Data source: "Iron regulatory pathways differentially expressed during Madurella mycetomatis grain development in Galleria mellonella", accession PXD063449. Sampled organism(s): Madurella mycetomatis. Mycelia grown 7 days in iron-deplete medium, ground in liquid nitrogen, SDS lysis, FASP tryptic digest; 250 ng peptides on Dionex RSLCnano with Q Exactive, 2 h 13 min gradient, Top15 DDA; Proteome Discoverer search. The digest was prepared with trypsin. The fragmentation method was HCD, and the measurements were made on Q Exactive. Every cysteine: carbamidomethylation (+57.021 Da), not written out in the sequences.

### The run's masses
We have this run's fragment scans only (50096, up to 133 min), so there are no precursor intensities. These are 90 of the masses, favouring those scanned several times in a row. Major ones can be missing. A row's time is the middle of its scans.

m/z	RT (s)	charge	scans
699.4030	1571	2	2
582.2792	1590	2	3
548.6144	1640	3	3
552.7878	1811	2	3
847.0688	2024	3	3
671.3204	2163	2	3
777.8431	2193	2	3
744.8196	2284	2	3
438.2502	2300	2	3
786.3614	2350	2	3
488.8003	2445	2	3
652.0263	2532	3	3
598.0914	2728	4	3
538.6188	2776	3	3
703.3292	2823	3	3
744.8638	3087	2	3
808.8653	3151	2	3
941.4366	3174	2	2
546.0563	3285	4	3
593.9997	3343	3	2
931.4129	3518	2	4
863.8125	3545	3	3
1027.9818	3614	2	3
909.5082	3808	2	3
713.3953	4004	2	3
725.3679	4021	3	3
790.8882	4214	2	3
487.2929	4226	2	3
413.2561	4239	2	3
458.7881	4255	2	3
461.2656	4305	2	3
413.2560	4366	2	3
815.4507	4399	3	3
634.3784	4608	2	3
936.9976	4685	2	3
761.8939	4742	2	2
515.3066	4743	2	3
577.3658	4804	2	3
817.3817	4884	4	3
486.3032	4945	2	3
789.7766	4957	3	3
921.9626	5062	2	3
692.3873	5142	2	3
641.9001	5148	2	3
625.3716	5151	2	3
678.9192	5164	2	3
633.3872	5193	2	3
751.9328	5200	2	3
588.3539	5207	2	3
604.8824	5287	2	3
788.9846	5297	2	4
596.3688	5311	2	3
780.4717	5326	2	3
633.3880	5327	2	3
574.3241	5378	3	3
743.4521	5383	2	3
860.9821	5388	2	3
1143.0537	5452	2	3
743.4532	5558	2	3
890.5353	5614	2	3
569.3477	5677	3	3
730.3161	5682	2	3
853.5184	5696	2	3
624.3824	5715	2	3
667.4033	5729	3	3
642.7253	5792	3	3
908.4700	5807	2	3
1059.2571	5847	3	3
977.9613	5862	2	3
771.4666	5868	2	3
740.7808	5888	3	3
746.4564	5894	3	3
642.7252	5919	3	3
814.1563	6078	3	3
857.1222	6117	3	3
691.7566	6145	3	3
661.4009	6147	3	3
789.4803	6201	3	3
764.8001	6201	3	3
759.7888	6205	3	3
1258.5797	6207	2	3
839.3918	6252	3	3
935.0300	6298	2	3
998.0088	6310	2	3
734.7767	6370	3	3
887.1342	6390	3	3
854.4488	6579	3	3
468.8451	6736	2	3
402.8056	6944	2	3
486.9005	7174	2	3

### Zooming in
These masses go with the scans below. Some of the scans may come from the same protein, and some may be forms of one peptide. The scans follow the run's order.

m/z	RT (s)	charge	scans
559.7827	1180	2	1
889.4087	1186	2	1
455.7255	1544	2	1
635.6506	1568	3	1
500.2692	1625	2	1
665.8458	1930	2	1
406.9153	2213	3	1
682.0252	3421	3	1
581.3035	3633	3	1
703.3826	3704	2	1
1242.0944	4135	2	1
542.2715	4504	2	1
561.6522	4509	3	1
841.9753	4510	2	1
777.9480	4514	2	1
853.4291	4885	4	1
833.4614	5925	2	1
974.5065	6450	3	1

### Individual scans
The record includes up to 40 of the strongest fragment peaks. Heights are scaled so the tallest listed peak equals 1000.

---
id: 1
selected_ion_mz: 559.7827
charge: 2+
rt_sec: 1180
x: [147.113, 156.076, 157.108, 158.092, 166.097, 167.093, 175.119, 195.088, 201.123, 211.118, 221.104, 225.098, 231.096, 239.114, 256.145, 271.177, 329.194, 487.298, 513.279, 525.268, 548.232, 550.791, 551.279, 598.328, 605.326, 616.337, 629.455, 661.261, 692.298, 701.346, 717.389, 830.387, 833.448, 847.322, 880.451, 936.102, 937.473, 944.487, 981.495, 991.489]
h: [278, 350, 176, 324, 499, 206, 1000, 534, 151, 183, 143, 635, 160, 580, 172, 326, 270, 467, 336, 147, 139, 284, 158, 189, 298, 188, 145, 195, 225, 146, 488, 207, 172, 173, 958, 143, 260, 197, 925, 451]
Shortlist:
  HTYTEAQLR (secure)
Source protein: Arylamine N-acetyltransferase, pineal gland isozyme NAT-3 (MMYC01_200839, A0A175WIP1)
Ion assignments: 175.119: y1 | 487.298: y4 | 616.337: y5 | 717.389: y6 | 880.451: y7 | 981.495: y8 | 239.114: b2 | 157.108: y1-H2O | 158.092: y1-NH3 | 271.177: y2-NH3 | 598.328: y5-H2O | 221.104: b2-H2O | 211.118: a2 | 231.096: int TE

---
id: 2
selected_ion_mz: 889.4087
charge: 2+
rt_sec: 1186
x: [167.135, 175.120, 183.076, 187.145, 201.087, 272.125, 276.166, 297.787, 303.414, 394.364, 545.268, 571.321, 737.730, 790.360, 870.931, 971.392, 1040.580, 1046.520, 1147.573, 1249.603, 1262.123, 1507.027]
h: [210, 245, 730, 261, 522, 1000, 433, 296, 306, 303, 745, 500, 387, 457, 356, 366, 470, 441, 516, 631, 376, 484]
Shortlist:
  [Acetyl]-SAAEETTKQEQQETR (probable)
Source protein: GTPase-activating protein GYP5 (MMYC01_200760, A0A175WG15)
Ion assignments: 175.120: y1 | 276.166: y2 | 790.360: y6 | 1046.520: y8 | 1147.573: y9 | 201.087: b2 | 272.125: b3 | 183.076: b2-H2O

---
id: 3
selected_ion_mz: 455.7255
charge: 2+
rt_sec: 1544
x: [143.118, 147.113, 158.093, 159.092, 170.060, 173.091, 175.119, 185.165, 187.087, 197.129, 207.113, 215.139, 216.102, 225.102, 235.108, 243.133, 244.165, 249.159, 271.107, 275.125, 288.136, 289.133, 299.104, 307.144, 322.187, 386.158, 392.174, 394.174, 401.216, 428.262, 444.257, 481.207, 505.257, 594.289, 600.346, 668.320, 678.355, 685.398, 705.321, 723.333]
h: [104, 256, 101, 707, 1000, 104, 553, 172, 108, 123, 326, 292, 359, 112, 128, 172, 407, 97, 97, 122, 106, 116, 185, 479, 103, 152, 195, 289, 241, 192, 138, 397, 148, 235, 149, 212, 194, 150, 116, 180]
Shortlist:
  LEYIGCR (probable)
Source protein: Arylamine N-acetyltransferase, pineal gland isozyme NAT-3 (MMYC01_200839, A0A175WIP1)
Ion assignments: 175.119: y1 | 392.174: y3 | 505.257: y4 | 668.320: y5 | 243.133: b2 | 158.093: y1-NH3 | 215.139: a2

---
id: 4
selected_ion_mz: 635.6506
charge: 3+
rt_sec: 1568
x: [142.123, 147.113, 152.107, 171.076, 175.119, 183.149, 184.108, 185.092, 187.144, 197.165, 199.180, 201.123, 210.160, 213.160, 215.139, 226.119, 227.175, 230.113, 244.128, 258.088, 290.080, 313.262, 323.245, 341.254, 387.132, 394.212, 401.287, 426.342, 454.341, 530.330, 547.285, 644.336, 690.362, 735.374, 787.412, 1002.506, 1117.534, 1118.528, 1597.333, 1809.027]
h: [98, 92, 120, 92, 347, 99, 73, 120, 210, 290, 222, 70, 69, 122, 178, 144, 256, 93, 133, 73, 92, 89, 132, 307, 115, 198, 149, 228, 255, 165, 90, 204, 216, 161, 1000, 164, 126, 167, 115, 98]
Shortlist:
  LTQTTDKDTNPCEIIR (secure)
Source protein: Polycomb protein eed-A (MMYC01_200981, A0A175WGD8)
Ion assignments: 175.119: y1 | 401.287: y3 | 530.330: y4 | 690.362: y5 | 787.412: y6 | 394.212: y6 2+ | 1002.506: y8 | 1117.534: y9 | 215.139: b2 | 1118.528: b10 | 187.144: a2 | 199.180: int II-CO | 227.175: int II | 230.113: int TQ | 244.128: int DK | 290.080: int CE | 387.132: int PCE

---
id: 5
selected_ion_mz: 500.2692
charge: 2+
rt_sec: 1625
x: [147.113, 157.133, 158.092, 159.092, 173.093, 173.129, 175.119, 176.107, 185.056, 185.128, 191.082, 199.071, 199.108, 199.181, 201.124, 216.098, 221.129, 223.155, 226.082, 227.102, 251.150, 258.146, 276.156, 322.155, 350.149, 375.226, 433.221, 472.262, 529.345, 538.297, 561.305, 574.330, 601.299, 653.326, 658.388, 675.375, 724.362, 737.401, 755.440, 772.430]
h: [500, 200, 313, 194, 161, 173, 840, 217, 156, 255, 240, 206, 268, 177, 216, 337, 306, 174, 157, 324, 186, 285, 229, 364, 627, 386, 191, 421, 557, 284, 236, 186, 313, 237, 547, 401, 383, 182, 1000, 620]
Shortlist: none found

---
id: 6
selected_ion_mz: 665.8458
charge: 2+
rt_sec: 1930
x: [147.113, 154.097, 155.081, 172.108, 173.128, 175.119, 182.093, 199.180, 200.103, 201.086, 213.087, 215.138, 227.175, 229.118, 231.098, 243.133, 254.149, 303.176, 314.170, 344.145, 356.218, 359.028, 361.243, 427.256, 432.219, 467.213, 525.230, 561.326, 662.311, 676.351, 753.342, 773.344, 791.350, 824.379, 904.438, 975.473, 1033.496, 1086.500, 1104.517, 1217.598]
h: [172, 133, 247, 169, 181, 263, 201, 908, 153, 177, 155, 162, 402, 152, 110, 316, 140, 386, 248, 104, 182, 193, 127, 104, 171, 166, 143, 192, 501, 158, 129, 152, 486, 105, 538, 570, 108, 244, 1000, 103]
Shortlist:
  IIEALETEEQR (secure)
Source protein: Arylamine N-acetyltransferase, pineal gland isozyme NAT-3 (MMYC01_200839, A0A175WIP1)
Ion assignments: 175.119: y1 | 303.176: y2 | 432.219: y3 | 662.311: y5 | 791.350: y6 | 904.438: y7 | 975.473: y8 | 1104.517: y9 | 1217.598: y10 | 227.175: b2 | 356.218: b3 | 427.256: b4 | 773.344: y6-H2O | 1086.500: y9-H2O | 199.180: a2 | 201.086: int EA | 213.087: int ET-H2O | 215.138: int IE-CO | 231.098: int ET | 243.133: int IE | 314.170: int IEA

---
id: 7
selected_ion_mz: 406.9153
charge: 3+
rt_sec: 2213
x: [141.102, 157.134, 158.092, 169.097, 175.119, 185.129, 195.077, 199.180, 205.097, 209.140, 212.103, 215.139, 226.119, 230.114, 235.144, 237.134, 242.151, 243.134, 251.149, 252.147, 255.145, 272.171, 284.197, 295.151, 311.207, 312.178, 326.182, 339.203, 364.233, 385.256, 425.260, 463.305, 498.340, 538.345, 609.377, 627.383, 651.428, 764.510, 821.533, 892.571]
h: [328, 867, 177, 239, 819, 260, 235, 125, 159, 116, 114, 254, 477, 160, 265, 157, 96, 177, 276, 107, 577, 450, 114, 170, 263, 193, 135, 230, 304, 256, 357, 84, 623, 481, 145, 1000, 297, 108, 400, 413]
Shortlist:
  TQPAGLLILHR (secure)
Source protein: Arylamine N-acetyltransferase, pineal gland isozyme NAT-3 (MMYC01_200839, A0A175WIP1)
Ion assignments: 175.119: y1 | 312.178: y2 | 425.260: y3 | 538.345: y4 | 651.428: y5 | 764.510: y6 | 821.533: y7 | 892.571: y8 | 230.114: b2 | 158.092: y1-NH3 | 295.151: y2-NH3 | 212.103: b2-H2O | 226.119: int PAG | 242.151: int AGL | 284.197: int GLL | 339.203: int PAGL | 364.233: int ILH

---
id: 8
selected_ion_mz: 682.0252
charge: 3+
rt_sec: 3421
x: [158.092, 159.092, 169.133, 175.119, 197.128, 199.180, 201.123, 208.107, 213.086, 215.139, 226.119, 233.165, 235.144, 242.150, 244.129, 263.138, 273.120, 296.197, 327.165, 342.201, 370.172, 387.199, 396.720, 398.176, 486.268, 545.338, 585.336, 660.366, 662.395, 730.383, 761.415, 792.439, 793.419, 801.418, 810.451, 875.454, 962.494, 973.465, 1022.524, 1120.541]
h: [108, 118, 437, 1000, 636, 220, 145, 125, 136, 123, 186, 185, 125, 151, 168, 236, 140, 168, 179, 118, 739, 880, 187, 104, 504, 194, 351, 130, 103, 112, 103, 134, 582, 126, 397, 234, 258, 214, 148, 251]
Shortlist: none found

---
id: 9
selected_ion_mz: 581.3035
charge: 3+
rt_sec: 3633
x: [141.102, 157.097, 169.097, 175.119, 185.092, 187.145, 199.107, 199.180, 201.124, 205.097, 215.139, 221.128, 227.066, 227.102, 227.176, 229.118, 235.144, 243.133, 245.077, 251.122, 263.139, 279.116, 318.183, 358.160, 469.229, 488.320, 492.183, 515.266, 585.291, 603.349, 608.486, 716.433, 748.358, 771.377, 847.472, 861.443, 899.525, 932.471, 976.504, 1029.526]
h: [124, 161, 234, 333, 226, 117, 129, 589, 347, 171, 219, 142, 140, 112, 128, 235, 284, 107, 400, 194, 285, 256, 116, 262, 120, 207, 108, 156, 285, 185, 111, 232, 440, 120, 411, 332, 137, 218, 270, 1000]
Shortlist:
  LLEDLEPALYCHLR (secure)
Source protein: GTPase-activating protein GYP5 (MMYC01_200760, A0A175WG15)
Ion assignments: 175.119: y1 | 585.291: y4 | 748.358: y5 | 861.443: y6 | 932.471: y7 | 1029.526: y8 | 515.266: y8 2+ | 227.176: b2 | 199.180: a2 | 358.160: int LED

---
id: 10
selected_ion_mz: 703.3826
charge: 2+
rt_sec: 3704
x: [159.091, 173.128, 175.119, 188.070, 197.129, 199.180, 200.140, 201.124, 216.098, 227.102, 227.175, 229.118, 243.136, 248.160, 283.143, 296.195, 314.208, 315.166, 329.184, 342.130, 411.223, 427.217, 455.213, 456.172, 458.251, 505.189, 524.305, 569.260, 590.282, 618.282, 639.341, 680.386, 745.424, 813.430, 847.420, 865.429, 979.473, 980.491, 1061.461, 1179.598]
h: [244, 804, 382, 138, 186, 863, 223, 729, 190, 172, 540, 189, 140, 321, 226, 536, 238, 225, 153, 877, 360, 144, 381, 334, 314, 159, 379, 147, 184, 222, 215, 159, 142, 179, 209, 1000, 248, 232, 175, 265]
Shortlist:
  LLSLNPEDLYTK (secure)
Source protein: Arylamine N-acetyltransferase, pineal gland isozyme NAT-3 (MMYC01_200839, A0A175WIP1)
Ion assignments: 248.160: y2 | 411.223: y3 | 524.305: y4 | 639.341: y5 | 865.429: y7 | 979.473: y8 | 1179.598: y10 | 227.175: b2 | 314.208: b3 | 847.420: y7-H2O | 296.195: b3-H2O | 199.180: a2 | 173.128: int LS-CO | 201.124: int LS | 227.102: int PE | 229.118: int DL | 315.166: int SLN | 342.130: int PED | 455.213: int PEDL | 456.172: int NPED

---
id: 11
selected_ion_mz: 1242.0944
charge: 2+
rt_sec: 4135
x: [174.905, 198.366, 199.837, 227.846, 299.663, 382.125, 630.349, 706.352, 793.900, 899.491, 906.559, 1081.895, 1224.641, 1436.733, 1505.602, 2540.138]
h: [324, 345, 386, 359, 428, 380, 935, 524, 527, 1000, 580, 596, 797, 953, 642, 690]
Shortlist:
  IEGFSSDDPVPDPLDAPTPTDVAK (uncertain)
Source protein: Polycomb protein eed-A (MMYC01_200981, A0A175WGD8), if the peptide is right
Ion assignments: 630.349: y6 | 899.491: y9 | 1224.641: y12 | 1436.733: y14

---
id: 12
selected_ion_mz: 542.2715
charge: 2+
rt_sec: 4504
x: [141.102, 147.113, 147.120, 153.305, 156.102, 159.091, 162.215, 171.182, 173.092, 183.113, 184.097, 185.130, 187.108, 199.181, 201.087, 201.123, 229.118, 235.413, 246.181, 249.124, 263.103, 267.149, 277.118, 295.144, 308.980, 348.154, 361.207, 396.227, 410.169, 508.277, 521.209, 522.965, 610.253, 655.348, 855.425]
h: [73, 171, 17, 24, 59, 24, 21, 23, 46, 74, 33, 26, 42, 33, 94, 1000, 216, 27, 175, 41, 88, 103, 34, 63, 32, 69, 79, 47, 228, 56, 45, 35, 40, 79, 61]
Shortlist:
  DLAEFFDVK (secure)
Source protein: Polycomb protein eed-A (MMYC01_200981, A0A175WGD8)
Ion assignments: 147.113: y1 | 246.181: y2 | 361.207: y3 | 508.277: y4 | 655.348: y5 | 855.425: y7 | 229.118: b2 | 201.123: a2 | 173.092: int AE-CO | 185.130: int LA | 201.087: int AE | 249.124: int EF-CO | 263.103: int FD | 267.149: int FF-CO | 277.118: int EF | 295.144: int FF | 348.154: int AEF | 410.169: int FFD

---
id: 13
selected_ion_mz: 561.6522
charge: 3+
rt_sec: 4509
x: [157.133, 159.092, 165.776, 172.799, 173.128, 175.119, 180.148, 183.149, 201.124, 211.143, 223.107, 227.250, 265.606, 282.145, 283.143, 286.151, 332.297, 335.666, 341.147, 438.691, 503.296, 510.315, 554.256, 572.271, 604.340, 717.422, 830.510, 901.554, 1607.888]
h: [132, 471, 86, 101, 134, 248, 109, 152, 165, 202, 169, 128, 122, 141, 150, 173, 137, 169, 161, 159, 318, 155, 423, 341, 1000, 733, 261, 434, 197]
Shortlist:
  QAVSADPLALLTTVQR (probable)
Source protein: Arylamine N-acetyltransferase, pineal gland isozyme NAT-3 (MMYC01_200839, A0A175WIP1)
Ion assignments: 175.119: y1 | 503.296: y4 | 604.340: y5 | 717.422: y6 | 830.510: y7 | 901.554: y8 | 572.271: b6 | 286.151: y2-NH3 | 282.145: b3-NH3 | 554.256: b6-H2O | 173.128: int TV-CO | 183.149: int PL-CO | 201.124: int TV | 211.143: int PL

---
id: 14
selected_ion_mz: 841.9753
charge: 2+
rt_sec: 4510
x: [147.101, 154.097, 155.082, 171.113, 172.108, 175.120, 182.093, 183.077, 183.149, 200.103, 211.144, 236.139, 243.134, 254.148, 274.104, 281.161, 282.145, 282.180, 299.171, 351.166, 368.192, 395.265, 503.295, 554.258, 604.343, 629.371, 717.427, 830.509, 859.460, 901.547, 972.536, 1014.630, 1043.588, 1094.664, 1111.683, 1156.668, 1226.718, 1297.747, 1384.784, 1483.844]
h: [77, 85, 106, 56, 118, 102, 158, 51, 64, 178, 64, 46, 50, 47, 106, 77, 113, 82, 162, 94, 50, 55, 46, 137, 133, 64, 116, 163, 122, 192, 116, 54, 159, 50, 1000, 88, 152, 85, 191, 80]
Same neutral mass as scan 13, at another charge and at about the same time. Recurring here: that scan's y1, y4, y5, y6, y7 and y8.
Shortlist:
  QAVSADPLALLTTVQR (secure)
Source protein: Arylamine N-acetyltransferase, pineal gland isozyme NAT-3 (MMYC01_200839, A0A175WIP1)
Ion assignments: 175.120: y1 | 503.295: y4 | 604.343: y5 | 717.427: y6 | 830.509: y7 | 901.547: y8 | 1014.630: y9 | 1111.683: y10 | 1226.718: y11 | 1297.747: y12 | 1384.784: y13 | 1483.844: y14 | 200.103: b2 | 299.171: b3 | 1094.664: y10-NH3 | 182.093: b2-H2O | 183.077: b2-NH3 | 281.161: b3-H2O | 282.145: b3-NH3 | 368.192: b4-H2O | 554.258: b6-H2O | 172.108: a2 | 171.113: int AV | 183.149: int PL-CO | 211.144: int PL | 274.104: int SAD | 282.180: int PLA | 395.265: int PLAL

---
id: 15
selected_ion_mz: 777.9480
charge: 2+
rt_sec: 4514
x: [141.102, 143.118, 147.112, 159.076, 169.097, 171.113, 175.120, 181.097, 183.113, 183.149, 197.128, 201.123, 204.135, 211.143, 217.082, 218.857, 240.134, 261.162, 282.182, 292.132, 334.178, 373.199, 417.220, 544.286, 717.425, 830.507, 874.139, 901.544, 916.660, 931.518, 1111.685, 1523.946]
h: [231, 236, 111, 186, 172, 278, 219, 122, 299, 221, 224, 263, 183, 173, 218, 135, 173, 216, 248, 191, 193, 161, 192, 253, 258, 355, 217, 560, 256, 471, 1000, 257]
Compared with scan 13, this peptide measures about 128.05 Da lighter. Shared peaks include scan 13's y1, y6, y7 and y8.
Shortlist:
  AVSADPLALLTTVQR (probable)
Source protein: Arylamine N-acetyltransferase, pineal gland isozyme NAT-3 (MMYC01_200839, A0A175WIP1)
Ion assignments: 175.120: y1 | 717.425: y6 | 830.507: y7 | 901.544: y8 | 1111.685: y10 | 171.113: b2 | 240.134: b3-H2O | 143.118: a2 | 282.182: int PLA

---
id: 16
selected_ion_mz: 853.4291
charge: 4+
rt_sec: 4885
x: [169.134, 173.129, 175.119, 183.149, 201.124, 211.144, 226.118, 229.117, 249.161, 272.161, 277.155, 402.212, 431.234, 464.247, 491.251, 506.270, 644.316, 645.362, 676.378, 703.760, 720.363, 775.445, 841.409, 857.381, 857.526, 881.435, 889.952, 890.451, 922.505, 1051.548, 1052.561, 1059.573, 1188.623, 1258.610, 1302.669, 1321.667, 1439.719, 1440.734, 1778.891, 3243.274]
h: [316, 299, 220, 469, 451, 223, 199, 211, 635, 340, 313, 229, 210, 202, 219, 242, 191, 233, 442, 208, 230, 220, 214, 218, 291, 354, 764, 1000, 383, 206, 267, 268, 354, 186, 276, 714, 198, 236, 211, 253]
Shortlist:
  YLVDVGFGSN[Deamidated]GPLNPVPLEHNHEFVGISPFR via the M+2 peak (favoured)
  YLVDVGFGSNGPLN[Deamidated]PVPLEHNHEFVGISPFR via the M+2 peak (outside chance)
Source protein: Arylamine N-acetyltransferase, pineal gland isozyme NAT-3 (MMYC01_200839, A0A175WIP1)
Ion assignments, assuming the first: 175.119: y1 | 506.270: y4 | 676.378: y6 | 775.445: y7 | 922.505: y8 | 1051.548: y9 | 1188.623: y10 | 1302.669: y11 | 1439.719: y12 | 720.363: y12 2+ | 1778.891: y15 | 889.952: y15 2+ | 277.155: b2 | 491.251: b4 | 402.212: y3-NH3 | 881.435: y15-NH3 2+ | 249.161: a2 | 173.129: int IS-CO | 183.149: int PL-CO | 201.124: int IS | 211.144: int PL | 890.451: y15 2+ isotope | 1440.734: y12 isotope

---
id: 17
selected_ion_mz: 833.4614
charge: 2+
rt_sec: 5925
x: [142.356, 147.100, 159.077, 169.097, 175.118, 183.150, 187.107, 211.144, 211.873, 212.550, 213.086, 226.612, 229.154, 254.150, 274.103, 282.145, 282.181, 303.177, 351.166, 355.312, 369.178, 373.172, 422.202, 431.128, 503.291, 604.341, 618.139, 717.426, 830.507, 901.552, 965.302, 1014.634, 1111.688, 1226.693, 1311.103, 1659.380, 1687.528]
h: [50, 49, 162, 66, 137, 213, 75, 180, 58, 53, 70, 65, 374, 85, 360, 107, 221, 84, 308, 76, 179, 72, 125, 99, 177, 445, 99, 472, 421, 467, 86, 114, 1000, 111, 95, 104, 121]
Relative to scan 13, the neutral mass is about 17.03 Da lighter. Shared peaks include that scan's y1, y4, y5, y6, y7 and y8.
Shortlist:
  [Gln->pyro-Glu]-QAVSADPLALLTTVQR (secure)
Source protein: Arylamine N-acetyltransferase, pineal gland isozyme NAT-3 (MMYC01_200839, A0A175WIP1)
Ion assignments: 175.118: y1 | 303.177: y2 | 503.291: y4 | 604.341: y5 | 717.426: y6 | 830.507: y7 | 901.552: y8 | 1014.634: y9 | 1111.688: y10 | 1226.693: y11 | 282.145: b3 | 369.178: b4 | 351.166: b4-H2O | 422.202: b5-H2O | 254.150: a3 | 159.077: int SA | 169.097: int VS-H2O | 183.150: int PL-CO | 187.107: int VS | 211.144: int PL | 213.086: int DP | 274.103: int SAD | 282.181: int PLA | 373.172: int VSAD

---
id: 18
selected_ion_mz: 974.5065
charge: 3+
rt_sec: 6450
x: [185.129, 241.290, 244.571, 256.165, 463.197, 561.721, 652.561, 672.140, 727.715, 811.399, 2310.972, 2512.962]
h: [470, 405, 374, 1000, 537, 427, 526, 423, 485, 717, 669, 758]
Shortlist:
  ALALPPEIVNTITDLAEYWPHTTAER (uncertain)
Source protein: Uncharacterized protein (MMYC01_206866, A0A175W178), if the peptide is right
Ion assignments: 811.399: y7 | 185.129: b2 | 256.165: b3

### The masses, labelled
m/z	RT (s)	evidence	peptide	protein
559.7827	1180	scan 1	HTYTEAQLR	Arylamine N-acetyltransferase, pineal gland isozyme NAT-3 (A0A175WIP1)
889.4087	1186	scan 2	[Acetyl]-SAAEETTKQEQQETR	GTPase-activating protein GYP5 (A0A175WG15)
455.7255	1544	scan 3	LEYIGCR	Arylamine N-acetyltransferase, pineal gland isozyme NAT-3 (A0A175WIP1)
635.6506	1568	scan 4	LTQTTDKDTNPCEIIR	Polycomb protein eed-A (A0A175WGD8)
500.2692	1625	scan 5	not assigned	-
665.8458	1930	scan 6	IIEALETEEQR	Arylamine N-acetyltransferase, pineal gland isozyme NAT-3 (A0A175WIP1)
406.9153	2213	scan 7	TQPAGLLILHR	Arylamine N-acetyltransferase, pineal gland isozyme NAT-3 (A0A175WIP1)
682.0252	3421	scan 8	not assigned	-
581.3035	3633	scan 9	LLEDLEPALYCHLR	GTPase-activating protein GYP5 (A0A175WG15)
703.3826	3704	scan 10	LLSLNPEDLYTK	Arylamine N-acetyltransferase, pineal gland isozyme NAT-3 (A0A175WIP1)
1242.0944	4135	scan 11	IEGFSSDDPVPDPLDAPTPTDVAK (uncertain)	Polycomb protein eed-A (A0A175WGD8), if the peptide is right
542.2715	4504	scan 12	DLAEFFDVK	Polycomb protein eed-A (A0A175WGD8)
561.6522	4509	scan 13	QAVSADPLALLTTVQR	Arylamine N-acetyltransferase, pineal gland isozyme NAT-3 (A0A175WIP1)
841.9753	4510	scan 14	QAVSADPLALLTTVQR	Arylamine N-acetyltransferase, pineal gland isozyme NAT-3 (A0A175WIP1)
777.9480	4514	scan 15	AVSADPLALLTTVQR	Arylamine N-acetyltransferase, pineal gland isozyme NAT-3 (A0A175WIP1)
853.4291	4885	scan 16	YLVDVGFGSN[Deamidated]GPLNPVPLEHNHEFVGISPFR via the M+2 peak (uncertain)	Arylamine N-acetyltransferase, pineal gland isozyme NAT-3 (A0A175WIP1)
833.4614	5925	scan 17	[Gln->pyro-Glu]-QAVSADPLALLTTVQR	Arylamine N-acetyltransferase, pineal gland isozyme NAT-3 (A0A175WIP1)
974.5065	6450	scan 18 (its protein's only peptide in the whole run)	ALALPPEIVNTITDLAEYWPHTTAER (uncertain)	Uncharacterized protein (A0A175W178), if the peptide is right (rests on one peptide)

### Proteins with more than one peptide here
- Scans 1, 3, 6, 7, 10, 13, 14, 15, 16 and 17: 8 peptides of Arylamine N-acetyltransferase, pineal gland isozyme NAT-3 (MMYC01_200839, A0A175WIP1). These scans cover residues 2-10, 13-19, 24-39, 59-70, 128-158, 236-246 and 259-269 of its 303 residues.
- Scans 2 and 9: 2 peptides of GTPase-activating protein GYP5 (MMYC01_200760, A0A175WG15). These scans cover residues 2-16 and 592-605 of its 786 residues.
- Scans 4 and 12: 2 peptides of Polycomb protein eed-A (MMYC01_200981, A0A175WGD8). These scans cover residues 37-45 and 71-86 of its 518 residues. Scan 11 may belong here too.